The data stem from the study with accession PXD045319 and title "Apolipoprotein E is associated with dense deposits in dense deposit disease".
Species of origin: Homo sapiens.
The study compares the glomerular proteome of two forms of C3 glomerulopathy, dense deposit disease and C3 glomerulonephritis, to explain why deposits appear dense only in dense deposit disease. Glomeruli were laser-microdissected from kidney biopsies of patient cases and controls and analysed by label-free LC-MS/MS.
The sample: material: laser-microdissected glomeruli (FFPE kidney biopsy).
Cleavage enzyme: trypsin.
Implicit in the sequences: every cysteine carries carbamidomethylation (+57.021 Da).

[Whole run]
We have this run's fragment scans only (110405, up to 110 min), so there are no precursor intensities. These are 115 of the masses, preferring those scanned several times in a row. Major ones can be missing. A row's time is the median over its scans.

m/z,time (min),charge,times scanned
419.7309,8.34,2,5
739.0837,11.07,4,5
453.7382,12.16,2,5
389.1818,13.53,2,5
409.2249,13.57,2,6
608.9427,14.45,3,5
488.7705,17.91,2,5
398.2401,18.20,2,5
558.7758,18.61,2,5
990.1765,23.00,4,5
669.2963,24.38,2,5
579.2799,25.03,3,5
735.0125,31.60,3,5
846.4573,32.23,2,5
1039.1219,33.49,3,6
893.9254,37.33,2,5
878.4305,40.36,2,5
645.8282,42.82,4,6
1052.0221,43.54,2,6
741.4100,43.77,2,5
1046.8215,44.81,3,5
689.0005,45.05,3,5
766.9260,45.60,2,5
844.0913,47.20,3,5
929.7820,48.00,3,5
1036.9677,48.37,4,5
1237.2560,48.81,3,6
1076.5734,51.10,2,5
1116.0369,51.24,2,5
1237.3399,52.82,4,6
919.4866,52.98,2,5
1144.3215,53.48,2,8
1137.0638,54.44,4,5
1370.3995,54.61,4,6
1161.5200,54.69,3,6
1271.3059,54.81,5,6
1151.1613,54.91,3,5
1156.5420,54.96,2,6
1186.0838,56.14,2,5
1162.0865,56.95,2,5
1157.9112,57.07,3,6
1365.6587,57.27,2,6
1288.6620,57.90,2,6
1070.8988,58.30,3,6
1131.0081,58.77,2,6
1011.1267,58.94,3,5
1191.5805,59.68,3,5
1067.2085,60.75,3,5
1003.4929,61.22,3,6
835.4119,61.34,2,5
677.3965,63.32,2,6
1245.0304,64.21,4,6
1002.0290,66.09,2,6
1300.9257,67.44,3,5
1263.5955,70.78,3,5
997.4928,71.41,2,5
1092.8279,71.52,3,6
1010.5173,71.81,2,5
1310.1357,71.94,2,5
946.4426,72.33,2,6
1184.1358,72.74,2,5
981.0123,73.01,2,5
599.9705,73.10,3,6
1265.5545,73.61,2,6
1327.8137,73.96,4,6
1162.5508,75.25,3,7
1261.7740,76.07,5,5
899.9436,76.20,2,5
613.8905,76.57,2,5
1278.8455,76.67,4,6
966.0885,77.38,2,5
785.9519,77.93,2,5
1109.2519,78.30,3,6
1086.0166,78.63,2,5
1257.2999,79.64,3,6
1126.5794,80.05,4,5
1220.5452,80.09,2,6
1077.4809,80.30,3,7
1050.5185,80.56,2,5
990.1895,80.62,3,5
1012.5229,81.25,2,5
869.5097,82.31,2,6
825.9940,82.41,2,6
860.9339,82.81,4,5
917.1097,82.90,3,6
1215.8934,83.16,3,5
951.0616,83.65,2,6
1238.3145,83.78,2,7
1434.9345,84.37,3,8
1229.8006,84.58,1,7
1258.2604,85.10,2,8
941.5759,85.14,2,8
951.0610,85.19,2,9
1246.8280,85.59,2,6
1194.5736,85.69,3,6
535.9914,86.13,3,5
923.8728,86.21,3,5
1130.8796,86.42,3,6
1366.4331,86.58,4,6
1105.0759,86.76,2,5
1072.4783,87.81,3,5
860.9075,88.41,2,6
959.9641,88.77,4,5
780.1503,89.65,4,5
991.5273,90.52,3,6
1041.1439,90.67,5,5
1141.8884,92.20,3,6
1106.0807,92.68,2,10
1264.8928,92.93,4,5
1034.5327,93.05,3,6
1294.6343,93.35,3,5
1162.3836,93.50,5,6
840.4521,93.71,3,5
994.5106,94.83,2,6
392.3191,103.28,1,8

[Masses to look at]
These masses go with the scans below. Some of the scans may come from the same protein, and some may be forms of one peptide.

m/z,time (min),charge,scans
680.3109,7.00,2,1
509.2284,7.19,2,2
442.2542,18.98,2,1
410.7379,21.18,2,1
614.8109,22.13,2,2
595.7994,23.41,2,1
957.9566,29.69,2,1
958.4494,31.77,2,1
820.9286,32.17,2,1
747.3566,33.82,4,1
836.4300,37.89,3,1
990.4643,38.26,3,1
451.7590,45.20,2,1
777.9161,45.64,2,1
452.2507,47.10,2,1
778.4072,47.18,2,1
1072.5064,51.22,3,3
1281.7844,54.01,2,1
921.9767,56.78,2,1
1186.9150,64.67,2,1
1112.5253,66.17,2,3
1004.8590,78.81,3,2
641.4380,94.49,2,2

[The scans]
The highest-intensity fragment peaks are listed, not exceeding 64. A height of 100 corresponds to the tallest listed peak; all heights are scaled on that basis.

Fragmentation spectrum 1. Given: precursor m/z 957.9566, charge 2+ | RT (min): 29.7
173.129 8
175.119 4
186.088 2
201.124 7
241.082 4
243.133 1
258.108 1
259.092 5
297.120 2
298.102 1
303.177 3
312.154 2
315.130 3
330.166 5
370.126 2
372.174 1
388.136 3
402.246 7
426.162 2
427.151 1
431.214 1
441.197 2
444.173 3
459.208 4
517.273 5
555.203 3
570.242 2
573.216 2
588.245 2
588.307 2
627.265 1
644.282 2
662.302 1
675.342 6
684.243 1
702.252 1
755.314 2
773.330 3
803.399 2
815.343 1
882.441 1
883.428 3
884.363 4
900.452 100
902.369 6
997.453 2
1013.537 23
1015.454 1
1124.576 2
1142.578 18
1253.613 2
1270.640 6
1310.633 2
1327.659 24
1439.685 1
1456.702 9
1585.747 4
Sequence: SLEEEGQELPQSADVQR, probability 99%
Protein: Nestin (NES, P48681)
What each peak is: 173.129 = a2, 175.119 = y1, 186.088 = internal-GQ, 201.124 = b2, 241.082 = internal-EE-H2O, 243.133 = internal-LE, 258.108 = internal-QE, 259.092 = internal-EE, 297.120 = internal-EGQ-H2O, 303.177 = y2, 312.154 = b3-H2O, 315.130 = internal-EGQ, 330.166 = b3, 370.126 = internal-EEE-H2O, 372.174 = internal-LEE, 388.136 = internal-EEE, 402.246 = y3, 431.214 = a4, 441.197 = b4-H2O, 444.173 = internal-EEGQ, 459.208 = b4, 517.273 = y4, 570.242 = b5-H2O, 588.245 = b5, 588.307 = y5, 627.265 = b6-H2O, 675.342 = y6, 755.314 = b7-H2O, 773.330 = b7, 803.399 = y7, 882.441 = y8-H2O, 883.428 = y8-NH3, 884.363 = b8-H2O, 900.452 = y8, 902.369 = b8, 997.453 = b9-H2O, 1013.537 = y9, 1015.454 = b9, 1124.576 = y10-H2O, 1142.578 = y10, 1253.613 = y11-NH3, 1270.640 = y11, 1310.633 = y12-NH3, 1327.659 = y12, 1439.685 = y13-NH3, 1456.702 = y13, 1585.747 = y14

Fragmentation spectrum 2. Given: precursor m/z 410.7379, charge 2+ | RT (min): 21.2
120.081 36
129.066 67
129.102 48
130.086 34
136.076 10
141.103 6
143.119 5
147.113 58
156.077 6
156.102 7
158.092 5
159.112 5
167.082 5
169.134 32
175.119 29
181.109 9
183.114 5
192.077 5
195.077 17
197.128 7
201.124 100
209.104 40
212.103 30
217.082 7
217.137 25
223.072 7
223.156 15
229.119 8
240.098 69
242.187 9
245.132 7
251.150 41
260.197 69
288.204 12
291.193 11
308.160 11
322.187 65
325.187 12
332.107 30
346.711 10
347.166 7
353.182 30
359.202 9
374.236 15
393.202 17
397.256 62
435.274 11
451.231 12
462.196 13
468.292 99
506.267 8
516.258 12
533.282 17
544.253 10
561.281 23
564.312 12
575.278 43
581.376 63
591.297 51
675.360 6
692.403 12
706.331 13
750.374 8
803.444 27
Sequence: [Gln->pyro-Glu]-QQLAHLK, probability 99%
Protein: Nestin (NES, P48681)
What each peak is: 129.102 = y1-H2O, 130.086 = y1-NH3, 147.113 = y1, 212.103 = a2, 223.072 = b2-NH3, 240.098 = b2, 242.187 = y2-H2O, 260.197 = y2, 291.193 = y5++, 322.187 = internal-LAH, 325.187 = a3, 346.711 = y6-NH3++, 353.182 = b3, 397.256 = y3, 435.274 = internal-LAHL, 468.292 = y4, 533.282 = a5, 544.253 = b5-NH3, 561.281 = b5, 581.376 = y5, 692.403 = y6-NH3

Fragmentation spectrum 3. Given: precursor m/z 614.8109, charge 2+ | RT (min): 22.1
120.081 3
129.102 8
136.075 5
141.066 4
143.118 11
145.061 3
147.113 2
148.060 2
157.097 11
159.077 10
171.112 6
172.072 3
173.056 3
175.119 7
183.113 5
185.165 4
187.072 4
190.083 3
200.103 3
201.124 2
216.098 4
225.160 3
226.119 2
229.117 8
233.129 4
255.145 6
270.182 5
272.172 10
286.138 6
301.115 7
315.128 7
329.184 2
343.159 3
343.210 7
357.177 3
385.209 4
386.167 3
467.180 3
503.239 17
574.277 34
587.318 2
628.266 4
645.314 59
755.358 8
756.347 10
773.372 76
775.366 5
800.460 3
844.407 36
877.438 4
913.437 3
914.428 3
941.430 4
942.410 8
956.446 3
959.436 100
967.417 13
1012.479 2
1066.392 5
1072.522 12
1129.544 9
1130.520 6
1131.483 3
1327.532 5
Sequence: VGLN[Deamidated]AQAACAPR, probability 99%
Protein: Nestin (NES, P48681)
What each peak is: 129.102 = a2, 143.118 = internal-GL-CO, 157.097 = b2, 159.077 = internal-N[Deamidated]A-CO, 171.112 = internal-GL, 175.119 = y1, 187.072 = internal-N[Deamidated]A, 200.103 = internal-AQ, 201.124 = internal-LN[Deamidated]-CO, 229.117 = internal-LN[Deamidated], 255.145 = y2-NH3, 270.182 = b3, 272.172 = y2, 286.138 = internal-GLN[Deamidated], 315.128 = internal-N[Deamidated]AQ, 343.210 = y3, 357.177 = internal-GLN[Deamidated]A, 385.209 = b4, 386.167 = internal-N[Deamidated]AQA, 503.239 = y4, 574.277 = y5, 645.314 = y6, 756.347 = y7-NH3, 773.372 = y7, 844.407 = y8, 942.410 = y9-NH3, 959.436 = y9, 1072.522 = y10, 1129.544 = y11

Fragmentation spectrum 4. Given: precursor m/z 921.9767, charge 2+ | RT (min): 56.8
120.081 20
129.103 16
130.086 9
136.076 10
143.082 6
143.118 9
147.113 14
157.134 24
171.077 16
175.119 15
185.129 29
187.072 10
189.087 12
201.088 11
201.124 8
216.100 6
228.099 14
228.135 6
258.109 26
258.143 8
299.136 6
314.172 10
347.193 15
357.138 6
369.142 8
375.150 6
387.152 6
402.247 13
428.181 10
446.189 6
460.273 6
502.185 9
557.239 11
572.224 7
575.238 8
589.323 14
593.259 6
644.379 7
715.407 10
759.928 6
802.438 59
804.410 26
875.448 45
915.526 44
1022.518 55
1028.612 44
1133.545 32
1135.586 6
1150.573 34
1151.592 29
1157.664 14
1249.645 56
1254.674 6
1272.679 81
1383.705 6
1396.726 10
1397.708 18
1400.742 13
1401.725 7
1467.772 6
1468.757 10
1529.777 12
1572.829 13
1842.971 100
Sequence: ALEEQN[Deamidated]ELLSAELGGLR, probability 98%
Protein: Nestin (NES, P48681)
What each peak is: 157.134 = a2, 175.119 = y1, 185.129 = b2, 228.135 = internal-LGG, 314.172 = b3, 369.142 = internal-EEQ-H2O, 387.152 = internal-EEQ, 402.247 = y4, 644.379 = y6, 715.407 = y7, 802.438 = y8, 915.526 = y9, 1028.612 = y10, 1157.664 = y11, 1254.674 = y12-H2O, 1272.679 = y12, 1383.705 = y13-NH3, 1400.742 = y13, 1529.777 = y14

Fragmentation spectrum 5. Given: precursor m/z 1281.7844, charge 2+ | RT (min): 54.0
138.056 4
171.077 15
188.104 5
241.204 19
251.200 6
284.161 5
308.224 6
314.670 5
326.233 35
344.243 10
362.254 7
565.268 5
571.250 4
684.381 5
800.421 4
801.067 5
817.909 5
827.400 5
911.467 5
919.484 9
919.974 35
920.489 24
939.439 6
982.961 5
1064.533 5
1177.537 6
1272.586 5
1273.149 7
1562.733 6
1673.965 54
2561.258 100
Sequence: no peptide assigned

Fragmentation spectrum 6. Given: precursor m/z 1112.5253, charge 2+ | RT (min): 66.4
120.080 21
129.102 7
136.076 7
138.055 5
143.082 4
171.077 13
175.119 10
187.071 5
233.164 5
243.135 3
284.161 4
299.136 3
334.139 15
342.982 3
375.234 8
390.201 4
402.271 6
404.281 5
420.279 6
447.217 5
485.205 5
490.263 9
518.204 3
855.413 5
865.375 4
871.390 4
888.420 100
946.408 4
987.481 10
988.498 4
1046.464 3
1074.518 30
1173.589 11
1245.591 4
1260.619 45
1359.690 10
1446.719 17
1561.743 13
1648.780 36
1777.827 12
Sequence: GEFLESDSVSVSVPWDDSLR, probability 99%
Protein: Nestin (NES, P48681)
What each peak is: 120.080 = imm. F, 175.119 = y1, 187.071 = b2, 243.135 = internal-LE, 284.161 = internal-SVP, 334.139 = b3, 375.234 = y3, 390.201 = internal-EFL, 447.217 = b4, 490.263 = y4, 871.390 = y7-NH3, 888.420 = y7, 946.408 = b9-H2O, 987.481 = y8, 1074.518 = y9, 1173.589 = y10, 1260.619 = y11, 1359.690 = y12, 1446.719 = y13, 1561.743 = y14, 1648.780 = y15, 1777.827 = y16

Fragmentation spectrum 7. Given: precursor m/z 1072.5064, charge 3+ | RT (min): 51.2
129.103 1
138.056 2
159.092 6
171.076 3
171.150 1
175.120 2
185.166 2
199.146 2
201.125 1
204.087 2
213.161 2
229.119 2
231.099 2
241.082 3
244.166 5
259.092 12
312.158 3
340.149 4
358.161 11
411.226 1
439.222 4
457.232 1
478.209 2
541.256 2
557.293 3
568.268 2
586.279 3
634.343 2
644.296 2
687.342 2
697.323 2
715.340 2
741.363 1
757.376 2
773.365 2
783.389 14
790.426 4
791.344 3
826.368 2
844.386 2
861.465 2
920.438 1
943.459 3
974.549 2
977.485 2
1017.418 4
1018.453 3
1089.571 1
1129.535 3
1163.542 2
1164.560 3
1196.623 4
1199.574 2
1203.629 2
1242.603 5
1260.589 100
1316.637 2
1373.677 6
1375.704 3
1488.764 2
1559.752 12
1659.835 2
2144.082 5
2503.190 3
Sequence: EEVVEQGELNATEEVWIPGEGHPESPEPK, probability 90%
Protein: Nestin (NES, P48681)
What each peak is: 129.103 = y1-H2O, 159.092 = imm. W, 171.150 = internal-VV-CO, 199.146 = internal-VV, 201.125 = internal-EV-CO, 229.119 = internal-EV, 231.099 = a2, 241.082 = b2-H2O, 244.166 = y2, 259.092 = b2, 340.149 = b3-H2O, 358.161 = b3, 439.222 = b4-H2O, 457.232 = b4, 478.209 = internal-PGEGH, 557.293 = y5, 568.268 = b5-H2O, 586.279 = b5, 687.342 = y13++, 783.389 = y7, 920.438 = y8, 977.485 = y9, 1163.542 = y11, 1242.603 = y23-H2O++, 1260.589 = y12, 1373.677 = y13, 1559.752 = y14

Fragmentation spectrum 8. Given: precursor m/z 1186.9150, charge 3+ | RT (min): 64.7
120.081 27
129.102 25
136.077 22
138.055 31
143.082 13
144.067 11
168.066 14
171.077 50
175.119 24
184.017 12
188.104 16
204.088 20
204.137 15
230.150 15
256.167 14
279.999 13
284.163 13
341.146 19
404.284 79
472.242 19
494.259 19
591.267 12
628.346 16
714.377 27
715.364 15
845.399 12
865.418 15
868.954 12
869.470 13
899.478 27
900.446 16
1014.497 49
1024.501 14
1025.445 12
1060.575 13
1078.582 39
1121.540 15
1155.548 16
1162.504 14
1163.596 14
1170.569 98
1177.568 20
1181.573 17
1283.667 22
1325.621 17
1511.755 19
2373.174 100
Sequence: EDKVPGPLEIPSGMEDAGPGADIIGVNGQGPN[Deamidated]LEGK, probability 55%; else EDKVPGPLEIPSGMEDAGPGADIIGVNGQ[Deamidated]GPNLEGK, probability 30%
Too few site-determining ions to place the modification firmly.
Protein: Nestin (NES, P48681)
What each peak is, taking the likeliest candidate: 129.102 = y1-H2O, 204.137 = y2, 341.146 = internal-DAGP, 472.242 = b4, 715.364 = y7, 868.954 = y18++, 900.446 = y9, 1014.497 = y10, 1024.501 = b21++, 1060.575 = b10-H2O, 1078.582 = b10, 1170.569 = y12, 1283.667 = y13, 1511.755 = y15

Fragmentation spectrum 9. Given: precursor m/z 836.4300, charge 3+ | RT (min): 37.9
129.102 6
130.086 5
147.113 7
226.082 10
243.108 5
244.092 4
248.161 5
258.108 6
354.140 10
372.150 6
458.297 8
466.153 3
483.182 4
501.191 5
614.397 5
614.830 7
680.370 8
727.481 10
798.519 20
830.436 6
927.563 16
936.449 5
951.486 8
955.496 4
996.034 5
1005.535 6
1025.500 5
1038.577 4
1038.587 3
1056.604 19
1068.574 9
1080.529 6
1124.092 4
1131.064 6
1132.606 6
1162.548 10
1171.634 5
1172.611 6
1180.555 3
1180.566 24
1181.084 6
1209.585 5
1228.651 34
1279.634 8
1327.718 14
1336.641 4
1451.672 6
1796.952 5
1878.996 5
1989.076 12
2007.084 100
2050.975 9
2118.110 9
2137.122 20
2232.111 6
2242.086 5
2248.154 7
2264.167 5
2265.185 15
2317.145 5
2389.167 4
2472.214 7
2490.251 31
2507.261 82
Sequence: ENQEPLRSPEVGDEEALRPLTK, probability 99%
Protein: Nestin (NES, P48681)
What each peak is: 129.102 = y1-H2O, 130.086 = y1-NH3, 147.113 = y1, 226.082 = b2-H2O, 243.108 = internal-NQ, 244.092 = b2, 248.161 = y2, 258.108 = internal-QE, 354.140 = b3-H2O, 372.150 = b3, 458.297 = y4, 483.182 = b4-H2O, 501.191 = b4, 614.397 = y5, 614.830 = y11++, 680.370 = internal-PLRSPE, 727.481 = y6, 798.519 = y7, 927.563 = y8, 936.449 = b8-H2O, 1025.500 = b18++, 1038.587 = y9-H2O, 1056.604 = y9, 1068.574 = y19++, 1124.092 = y20-NH3++, 1132.606 = y20++, 1162.548 = b10-H2O, 1171.634 = y10, 1180.555 = b10, 1181.084 = b21++, 1228.651 = y11, 1279.634 = b11, 1327.718 = y12, 1336.641 = b12, 1451.672 = b13, 1796.952 = y16, 1989.076 = y18-H2O, 2007.084 = y18, 2118.110 = y19-H2O, 2242.086 = b20-H2O, 2264.167 = y20, 2507.261 = p

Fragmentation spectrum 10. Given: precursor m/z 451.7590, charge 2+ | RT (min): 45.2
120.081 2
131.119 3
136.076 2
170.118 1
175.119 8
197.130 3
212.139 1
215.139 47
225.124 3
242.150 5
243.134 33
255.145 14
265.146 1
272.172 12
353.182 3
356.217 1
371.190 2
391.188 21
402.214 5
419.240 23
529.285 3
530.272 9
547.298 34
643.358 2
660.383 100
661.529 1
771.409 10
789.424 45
Sequence: LELQFPR, probability 99%
Protein: Nestin (NES, P48681)
What each peak is: 120.081 = imm. F, 175.119 = y1, 215.139 = a2, 225.124 = b2-H2O, 242.150 = internal-LQ, 243.134 = b2, 255.145 = y2-NH3, 272.172 = y2, 353.182 = internal-ELQ-H2O, 356.217 = b3, 371.190 = internal-ELQ, 402.214 = y3-NH3, 419.240 = y3, 529.285 = y4-H2O, 530.272 = y4-NH3, 547.298 = y4, 643.358 = y5-NH3, 660.383 = y5, 771.409 = y6-H2O, 789.424 = y6

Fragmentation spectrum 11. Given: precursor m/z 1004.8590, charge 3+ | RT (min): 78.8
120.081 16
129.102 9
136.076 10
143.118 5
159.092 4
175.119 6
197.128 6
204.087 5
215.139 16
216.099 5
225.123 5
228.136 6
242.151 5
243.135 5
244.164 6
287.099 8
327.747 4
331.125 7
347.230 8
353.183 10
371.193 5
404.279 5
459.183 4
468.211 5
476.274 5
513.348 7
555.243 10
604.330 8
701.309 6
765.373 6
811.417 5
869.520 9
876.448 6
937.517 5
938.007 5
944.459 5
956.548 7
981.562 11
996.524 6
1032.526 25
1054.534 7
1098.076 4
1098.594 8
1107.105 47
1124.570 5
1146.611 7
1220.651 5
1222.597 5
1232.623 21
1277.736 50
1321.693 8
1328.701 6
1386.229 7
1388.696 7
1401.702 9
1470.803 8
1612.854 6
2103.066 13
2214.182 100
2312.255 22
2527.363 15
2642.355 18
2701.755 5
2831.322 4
Sequence: EIQDSQVPLEK[Acetyl]ETLKSLGEEIQESLK, probability 20%; else EIQDSQVPLEKETLK[Acetyl]SLGEEIQESLK, probability 15%
Too few site-determining ions to place the modification firmly.
Protein: Nestin (NES, P48681), if the peptide is right
What each peak is, taking the likeliest candidate: 129.102 = y1-H2O, 143.118 = imm. K(ac), 215.139 = a2, 225.123 = b2-H2O, 243.135 = b2, 331.125 = internal-QDS, 347.230 = y3, 353.183 = b3-H2O, 371.193 = b3, 459.183 = internal-QDSQ, 468.211 = b4-H2O, 476.274 = y4, 555.243 = b5-H2O, 604.330 = y5, 701.309 = b6, 937.517 = y16++, 1032.526 = y9, 1098.076 = y19-H2O++, 1098.594 = y19-NH3++, 1107.105 = y19++, 1220.651 = y21++, 1232.623 = y11, 1321.693 = y23++, 2312.255 = y20, 2527.363 = y22, 2642.355 = y23

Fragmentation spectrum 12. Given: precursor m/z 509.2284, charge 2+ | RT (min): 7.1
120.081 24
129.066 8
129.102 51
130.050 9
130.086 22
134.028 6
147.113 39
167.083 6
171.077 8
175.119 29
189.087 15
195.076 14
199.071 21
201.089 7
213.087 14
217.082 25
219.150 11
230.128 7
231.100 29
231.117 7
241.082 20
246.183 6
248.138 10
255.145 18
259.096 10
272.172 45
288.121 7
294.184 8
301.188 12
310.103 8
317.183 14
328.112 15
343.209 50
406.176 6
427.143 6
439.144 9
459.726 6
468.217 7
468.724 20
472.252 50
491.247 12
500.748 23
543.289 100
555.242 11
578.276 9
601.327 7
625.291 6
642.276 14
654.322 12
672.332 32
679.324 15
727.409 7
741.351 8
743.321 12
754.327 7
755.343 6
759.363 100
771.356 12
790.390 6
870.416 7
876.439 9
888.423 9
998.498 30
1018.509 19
Sequence: EESEAEAPR, probability 99%
Protein: Nestin (NES, P48681)
What each peak is: 175.119 = y1, 189.087 = internal-ES-CO, 199.071 = internal-ES-H2O, 201.089 = internal-EA, 217.082 = internal-ES, 231.100 = a2, 241.082 = b2-H2O, 255.145 = y2-NH3, 259.096 = b2, 272.172 = y2, 288.121 = internal-SEA, 328.112 = b3-H2O, 343.209 = y3, 472.252 = y4, 543.289 = y5, 654.322 = y6-H2O, 672.332 = y6, 741.351 = y7-H2O, 759.363 = y7

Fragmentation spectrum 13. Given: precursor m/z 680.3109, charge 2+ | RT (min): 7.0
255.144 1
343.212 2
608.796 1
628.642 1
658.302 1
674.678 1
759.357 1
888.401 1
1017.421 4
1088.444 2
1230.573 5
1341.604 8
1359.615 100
Sequence: EGREESEAEAPR, probability 90%
Protein: Nestin (NES, P48681)
What each peak is: 255.144 = y2-NH3, 343.212 = y3, 759.357 = y7, 888.401 = y8, 1017.421 = b9, 1088.444 = b10, 1230.573 = y11, 1359.615 = p

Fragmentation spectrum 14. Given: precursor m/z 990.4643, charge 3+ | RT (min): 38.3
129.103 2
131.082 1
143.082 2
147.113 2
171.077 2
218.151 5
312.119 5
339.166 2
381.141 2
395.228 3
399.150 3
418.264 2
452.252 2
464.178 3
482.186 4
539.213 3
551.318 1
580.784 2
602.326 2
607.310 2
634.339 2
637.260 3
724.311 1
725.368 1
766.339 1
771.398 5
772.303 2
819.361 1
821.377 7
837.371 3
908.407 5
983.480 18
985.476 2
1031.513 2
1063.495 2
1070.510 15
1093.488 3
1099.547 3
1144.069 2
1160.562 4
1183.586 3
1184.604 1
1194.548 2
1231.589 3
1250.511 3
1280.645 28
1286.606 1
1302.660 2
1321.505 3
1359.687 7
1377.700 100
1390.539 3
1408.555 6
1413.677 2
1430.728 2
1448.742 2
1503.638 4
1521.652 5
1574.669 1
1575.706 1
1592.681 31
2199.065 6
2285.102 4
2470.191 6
Sequence: [Gln->pyro-Glu]-QEASTGQSPEDHASLAPPLSPDHSSLEAK, probability 99%
Protein: Nestin (NES, P48681)
What each peak is: 129.103 = y1-H2O, 147.113 = y1, 218.151 = y2, 312.119 = b3, 381.141 = b4-H2O, 395.228 = internal-PPLS, 399.150 = b4, 482.186 = b5-H2O, 539.213 = b6-H2O, 607.310 = internal-PPLSPD, 634.339 = y6, 637.260 = internal-PEDHAS, 771.398 = y7, 772.303 = b8, 983.480 = y9, 1070.510 = y10, 1099.547 = y21++, 1183.586 = y11, 1250.511 = b12, 1280.645 = y12, 1321.505 = b13, 1359.687 = y13-H2O, 1377.700 = y13, 1390.539 = b14-H2O, 1408.555 = b14, 1430.728 = y14-H2O, 1448.742 = y14, 1503.638 = b15-H2O, 1521.652 = b15, 1574.669 = b16-H2O, 1592.681 = b16, 2285.102 = y22, 2470.191 = y24

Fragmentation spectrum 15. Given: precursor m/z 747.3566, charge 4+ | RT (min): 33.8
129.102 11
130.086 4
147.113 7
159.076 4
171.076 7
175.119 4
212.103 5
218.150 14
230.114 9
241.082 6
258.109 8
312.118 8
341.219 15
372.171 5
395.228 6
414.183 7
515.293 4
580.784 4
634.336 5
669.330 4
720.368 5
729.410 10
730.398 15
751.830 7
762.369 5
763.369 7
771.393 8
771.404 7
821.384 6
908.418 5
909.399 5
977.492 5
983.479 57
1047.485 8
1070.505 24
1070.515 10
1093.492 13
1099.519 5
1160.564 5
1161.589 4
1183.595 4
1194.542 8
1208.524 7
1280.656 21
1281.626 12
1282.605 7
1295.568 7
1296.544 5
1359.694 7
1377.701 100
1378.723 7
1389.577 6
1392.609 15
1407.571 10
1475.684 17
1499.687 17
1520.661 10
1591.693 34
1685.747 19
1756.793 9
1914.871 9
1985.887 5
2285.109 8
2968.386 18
Against scan 14, this peptide measures about 17.03 Da heavier. Recurring here: scan 14's y6, y7, y9, y10, y11, y12, y13 and y22.
Sequence: QEASTGQSPEDHASLAPPLSPDHSSLEAK, probability 90%
Protein: Nestin (NES, P48681)
What each peak is: 129.102 = y1-H2O, 130.086 = y1-NH3, 147.113 = y1, 159.076 = internal-AS, 218.150 = y2, 230.114 = a2, 241.082 = b2-NH3, 258.109 = b2, 312.118 = b3-NH3, 395.228 = internal-PPLS, 634.336 = y6, 762.369 = y22+++, 771.404 = y7, 977.492 = y19-H2O++, 983.479 = y9, 1070.515 = y10, 1183.595 = y11, 1280.656 = y12, 1359.694 = y13-H2O, 1377.701 = y13, 1407.571 = b14-H2O, 1520.661 = b15-H2O, 1591.693 = b16-H2O, 1985.887 = b20-H2O, 2285.109 = y22

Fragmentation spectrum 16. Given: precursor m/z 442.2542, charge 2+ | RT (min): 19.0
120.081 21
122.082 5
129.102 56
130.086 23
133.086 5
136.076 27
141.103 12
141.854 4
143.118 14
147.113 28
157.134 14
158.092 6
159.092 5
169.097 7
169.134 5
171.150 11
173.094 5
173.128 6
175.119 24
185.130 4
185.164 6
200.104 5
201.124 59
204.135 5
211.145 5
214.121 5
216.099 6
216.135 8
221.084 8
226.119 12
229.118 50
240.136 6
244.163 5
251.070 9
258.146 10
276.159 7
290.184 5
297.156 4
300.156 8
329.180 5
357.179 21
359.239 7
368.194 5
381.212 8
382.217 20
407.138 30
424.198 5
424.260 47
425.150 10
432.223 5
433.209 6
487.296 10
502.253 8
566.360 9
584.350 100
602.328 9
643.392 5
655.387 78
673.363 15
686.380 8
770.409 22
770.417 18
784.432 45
Sequence: VEAPQALR, probability 99%
Protein: Adenosine kinase (ADK, P55263)
What each peak is: 158.092 = y1-NH3, 175.119 = y1, 201.124 = a2, 229.118 = b2, 297.156 = internal-APQ, 300.156 = b3, 359.239 = y3, 368.194 = internal-APQA, 487.296 = y4, 584.350 = y5, 655.387 = y6, 784.432 = y7

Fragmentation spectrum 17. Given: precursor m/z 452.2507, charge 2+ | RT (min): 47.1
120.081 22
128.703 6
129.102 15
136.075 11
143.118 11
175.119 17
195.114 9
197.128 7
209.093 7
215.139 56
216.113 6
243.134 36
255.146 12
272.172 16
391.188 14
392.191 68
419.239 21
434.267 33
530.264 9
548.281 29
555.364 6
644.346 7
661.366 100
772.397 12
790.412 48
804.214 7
Compared with scan 10, the neutral mass is about 0.98 Da heavier. The peaks in common include that scan's b2, y1, y2 and y3. Moved by the same mass: that scan's y4 to 548.281, y5 to 661.366, y6 to 790.412.
Sequence: LELQ[Deamidated]FPR, probability 99%
Protein: Nestin (NES, P48681)
What each peak is: 120.081 = imm. F, 175.119 = y1, 215.139 = a2, 243.134 = b2, 255.146 = y2-NH3, 272.172 = y2, 419.239 = y3, 548.281 = y4, 644.346 = y5-NH3, 661.366 = y5, 772.397 = y6-H2O, 790.412 = y6

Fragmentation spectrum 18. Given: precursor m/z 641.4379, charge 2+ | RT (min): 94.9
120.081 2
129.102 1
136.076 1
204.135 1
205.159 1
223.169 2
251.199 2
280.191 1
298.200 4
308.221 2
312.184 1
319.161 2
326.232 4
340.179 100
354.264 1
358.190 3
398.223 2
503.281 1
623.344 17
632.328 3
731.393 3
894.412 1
Sequence: not identified

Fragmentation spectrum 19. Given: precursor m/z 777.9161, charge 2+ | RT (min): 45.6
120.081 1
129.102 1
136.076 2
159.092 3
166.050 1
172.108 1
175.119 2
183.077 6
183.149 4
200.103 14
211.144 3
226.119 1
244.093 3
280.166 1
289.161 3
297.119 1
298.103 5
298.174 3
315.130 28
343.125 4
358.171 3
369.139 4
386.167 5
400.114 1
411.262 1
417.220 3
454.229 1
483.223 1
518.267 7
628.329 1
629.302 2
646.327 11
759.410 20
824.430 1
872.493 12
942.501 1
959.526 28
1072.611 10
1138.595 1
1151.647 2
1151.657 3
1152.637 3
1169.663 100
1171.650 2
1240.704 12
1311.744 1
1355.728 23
Sequence: AQDAPLSLLQTQGGR, probability 99%
Protein: Nestin (NES, P48681)
What each peak is: 172.108 = a2, 175.119 = y1, 183.077 = b2-NH3, 183.149 = internal-PL-CO, 200.103 = b2, 211.144 = internal-PL, 244.093 = internal-QD, 280.166 = internal-PLS-H2O, 289.161 = y3, 297.119 = b3-H2O, 298.103 = b3-NH3, 298.174 = internal-PLS, 315.130 = b3, 358.171 = a4, 369.139 = b4-NH3, 386.167 = b4, 411.262 = internal-PLSL, 417.220 = y4, 483.223 = b5, 518.267 = y5, 629.302 = y6-NH3, 646.327 = y6, 759.410 = y7, 872.493 = y8, 942.501 = y9-NH3, 959.526 = y9, 1072.611 = y10, 1151.657 = y11-H2O, 1152.637 = y11-NH3, 1169.663 = y11, 1240.704 = y12, 1355.728 = y13

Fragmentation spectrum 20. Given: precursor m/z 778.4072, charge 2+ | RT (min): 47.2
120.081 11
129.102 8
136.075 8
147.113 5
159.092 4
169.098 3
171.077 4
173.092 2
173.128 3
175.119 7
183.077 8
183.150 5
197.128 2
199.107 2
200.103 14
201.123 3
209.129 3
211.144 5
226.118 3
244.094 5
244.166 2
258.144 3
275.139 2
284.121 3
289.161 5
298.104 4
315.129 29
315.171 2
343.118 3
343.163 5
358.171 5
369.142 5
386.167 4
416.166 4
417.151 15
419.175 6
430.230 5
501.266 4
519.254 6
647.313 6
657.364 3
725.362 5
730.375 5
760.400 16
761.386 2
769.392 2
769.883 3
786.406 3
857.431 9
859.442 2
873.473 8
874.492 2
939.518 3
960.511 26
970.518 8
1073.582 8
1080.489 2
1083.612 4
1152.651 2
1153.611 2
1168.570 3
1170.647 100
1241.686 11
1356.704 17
Against scan 19, the neutral mass is about 0.98 Da heavier. Shared peaks include scan 19's b2, b3, b4, y1 and y3. Moved by the same mass: that scan's y5 to 519.254, y6 to 647.313, y7 to 760.400, y8 to 873.473, y9 to 960.511.
Sequence: AQDAPLSLLQTQ[Deamidated]GGR, probability 95%
Protein: Nestin (NES, P48681)
What each peak is: 169.098 = internal-AP, 173.128 = internal-LS-CO, 175.119 = y1, 183.077 = b2-NH3, 183.150 = internal-PL-CO, 200.103 = b2, 201.123 = internal-LS, 211.144 = internal-PL, 244.094 = internal-QD, 284.121 = internal-DAP, 289.161 = y3, 298.104 = b3-NH3, 315.129 = b3, 358.171 = a4, 369.142 = b4-NH3, 386.167 = b4, 519.254 = y5, 647.313 = y6, 760.400 = y7, 769.392 = p-H2O++, 769.883 = p-NH3++, 873.473 = y8, 960.511 = y9, 1073.582 = y10, 1152.651 = y11-H2O, 1153.611 = y11-NH3, 1170.647 = y11, 1241.686 = y12, 1356.704 = y13

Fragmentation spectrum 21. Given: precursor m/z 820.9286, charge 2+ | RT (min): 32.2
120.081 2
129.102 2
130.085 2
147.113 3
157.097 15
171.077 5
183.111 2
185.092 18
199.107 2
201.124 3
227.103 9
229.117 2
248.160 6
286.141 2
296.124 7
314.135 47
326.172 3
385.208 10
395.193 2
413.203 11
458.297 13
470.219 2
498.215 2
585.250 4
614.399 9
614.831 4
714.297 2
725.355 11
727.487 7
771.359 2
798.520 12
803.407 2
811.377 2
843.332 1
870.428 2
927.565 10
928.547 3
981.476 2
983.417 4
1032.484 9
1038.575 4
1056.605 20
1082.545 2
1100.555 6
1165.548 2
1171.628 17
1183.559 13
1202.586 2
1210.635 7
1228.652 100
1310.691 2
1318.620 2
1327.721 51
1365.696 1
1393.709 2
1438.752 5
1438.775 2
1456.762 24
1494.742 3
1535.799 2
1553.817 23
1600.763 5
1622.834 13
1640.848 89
Relative to scan 9, this peptide measures about 866.43 Da lighter. Shared peaks include that scan's y6, y7, y8, y9, y10, y11, y11++ and y12. Shifted by that mass: scan 9's b10 to 314.135 (b3 here), b11 to 413.203 (b4 here), b13 to 585.250 (b6 here).
Sequence: SPEVGDEEALRPLTK, probability 99%
Protein: Nestin (NES, P48681)
What each peak is: 129.102 = y1-H2O, 130.085 = y1-NH3, 147.113 = y1, 157.097 = a2, 185.092 = b2, 199.107 = internal-PE-CO, 201.124 = internal-EV-CO, 227.103 = internal-PE, 229.117 = internal-EV, 248.160 = y2, 286.141 = a3, 296.124 = b3-H2O, 314.135 = b3, 326.172 = internal-PEV, 385.208 = a4, 395.193 = b4-H2O, 413.203 = b4, 458.297 = y4, 585.250 = b6, 614.399 = y5, 614.831 = y11++, 714.297 = b7, 727.487 = y6, 798.520 = y7, 843.332 = b8, 927.565 = y8, 1056.605 = y9, 1165.548 = b11-H2O, 1171.628 = y10, 1183.559 = b11, 1210.635 = y11-H2O, 1228.652 = y11, 1310.691 = y12-NH3, 1327.721 = y12, 1438.752 = y13-H2O, 1456.762 = y13, 1494.742 = b14, 1535.799 = y14-H2O, 1553.817 = y14, 1640.848 = p

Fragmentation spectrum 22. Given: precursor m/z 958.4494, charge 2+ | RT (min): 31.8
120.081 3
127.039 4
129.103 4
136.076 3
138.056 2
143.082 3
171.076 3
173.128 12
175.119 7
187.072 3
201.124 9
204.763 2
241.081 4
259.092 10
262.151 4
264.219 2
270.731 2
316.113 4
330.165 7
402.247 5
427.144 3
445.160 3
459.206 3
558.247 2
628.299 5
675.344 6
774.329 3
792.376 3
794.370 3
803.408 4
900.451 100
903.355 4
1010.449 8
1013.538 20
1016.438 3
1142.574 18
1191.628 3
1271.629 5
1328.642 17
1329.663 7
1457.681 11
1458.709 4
Relative to scan 1, the neutral mass is about 0.99 Da heavier. The peaks in common include scan 1's b4, y1, y3, y6, y7, y8, y9 and y10. Moved by the same mass: that scan's b7 to 774.329, b8 to 903.355, b9 to 1016.438, y11 to 1271.629, y12 to 1328.642.
Sequence: SLEEEGQ[Deamidated]ELPQSADVQR, probability 99%
Protein: Nestin (NES, P48681)
What each peak is: 173.128 = a2, 175.119 = y1, 187.072 = internal-EG, 201.124 = b2, 241.081 = internal-EE-H2O, 259.092 = internal-EE, 316.113 = internal-EEG, 330.165 = b3, 402.247 = y3, 459.206 = b4, 675.344 = y6, 774.329 = b7, 803.408 = y7, 900.451 = y8, 903.355 = b8, 1013.538 = y9, 1016.438 = b9, 1142.574 = y10, 1271.629 = y11, 1328.642 = y12, 1457.681 = y13

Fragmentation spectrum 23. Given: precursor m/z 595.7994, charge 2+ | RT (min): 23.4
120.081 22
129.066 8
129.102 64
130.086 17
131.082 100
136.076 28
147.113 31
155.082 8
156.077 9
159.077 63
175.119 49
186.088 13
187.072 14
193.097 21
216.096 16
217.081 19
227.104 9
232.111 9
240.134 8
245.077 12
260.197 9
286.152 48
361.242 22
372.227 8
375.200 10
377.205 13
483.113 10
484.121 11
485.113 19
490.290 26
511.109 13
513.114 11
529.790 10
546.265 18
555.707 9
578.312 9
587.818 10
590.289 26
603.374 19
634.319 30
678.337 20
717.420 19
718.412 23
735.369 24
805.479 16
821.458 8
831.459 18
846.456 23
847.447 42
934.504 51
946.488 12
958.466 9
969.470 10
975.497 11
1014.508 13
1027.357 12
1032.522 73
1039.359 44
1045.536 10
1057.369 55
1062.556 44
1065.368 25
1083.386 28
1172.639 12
Sequence: SAGQEN[Deamidated]LETLK, probability 60%; else SAGQ[Deamidated]ENLETLK, probability 35%
Too few site-determining ions to place the modification firmly.
Protein: Nestin (NES, P48681)
What each peak is, taking the likeliest candidate: 129.102 = y1-H2O, 130.086 = y1-NH3, 131.082 = a2, 147.113 = y1, 159.077 = b2, 216.096 = b3, 260.197 = y2, 361.242 = y3, 490.290 = y4, 603.374 = y5, 718.412 = y6, 847.447 = y7, 958.466 = y8-NH3, 975.497 = y8, 1014.508 = y9-H2O, 1032.522 = y9

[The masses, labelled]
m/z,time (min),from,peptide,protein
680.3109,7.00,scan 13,EGREESEAEAPR,NES
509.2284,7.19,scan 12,EESEAEAPR,NES
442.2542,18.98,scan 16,VEAPQALR,ADK
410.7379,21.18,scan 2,[Gln->pyro-Glu]-QQLAHLK,NES
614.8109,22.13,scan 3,VGLN[Deamidated]AQAACAPR,NES
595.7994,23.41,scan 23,SAGQEN[Deamidated]LETLK (site uncertain),NES
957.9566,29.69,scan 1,SLEEEGQELPQSADVQR,NES
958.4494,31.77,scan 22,SLEEEGQ[Deamidated]ELPQSADVQR,NES
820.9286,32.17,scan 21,SPEVGDEEALRPLTK,NES
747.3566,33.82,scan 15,QEASTGQSPEDHASLAPPLSPDHSSLEAK,NES
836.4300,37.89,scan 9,ENQEPLRSPEVGDEEALRPLTK,NES
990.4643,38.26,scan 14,[Gln->pyro-Glu]-QEASTGQSPEDHASLAPPLSPDHSSLEAK,NES
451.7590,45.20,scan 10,LELQFPR,NES
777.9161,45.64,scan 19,AQDAPLSLLQTQGGR,NES
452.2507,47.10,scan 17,LELQ[Deamidated]FPR,NES
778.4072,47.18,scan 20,AQDAPLSLLQTQ[Deamidated]GGR,NES
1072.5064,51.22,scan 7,EEVVEQGELNATEEVWIPGEGHPESPEPK,NES
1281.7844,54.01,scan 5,unknown,-
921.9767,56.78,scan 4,ALEEQN[Deamidated]ELLSAELGGLR,NES
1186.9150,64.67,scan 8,EDKVPGPLEIPSGMEDAGPGADIIGVNGQGPN[Deamidated]LEGK (site uncertain),NES
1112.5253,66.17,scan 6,GEFLESDSVSVSVPWDDSLR,NES
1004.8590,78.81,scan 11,EIQDSQVPLEK[Acetyl]ETLKSLGEEIQESLK (only a guess),"NES, if the peptide is right"
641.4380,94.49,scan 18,unknown,-

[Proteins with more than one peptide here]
- Scans 1, 2, 3, 4, 6, 7, 8, 9, 10, 12, 13, 14, 15, 17, 19, 20, 21, 22 and 23: 15 peptides of Nestin (NES, P48681). These scans cover residues 28-44, 149-160, 286-292, 331-337, 407-421, 452-480, 673-694, 831-841, 934-950, 992-1020, 1170-1181, 1455-1474 and 1510-1545 of its 1621 residues. Scan 11 may belong here too.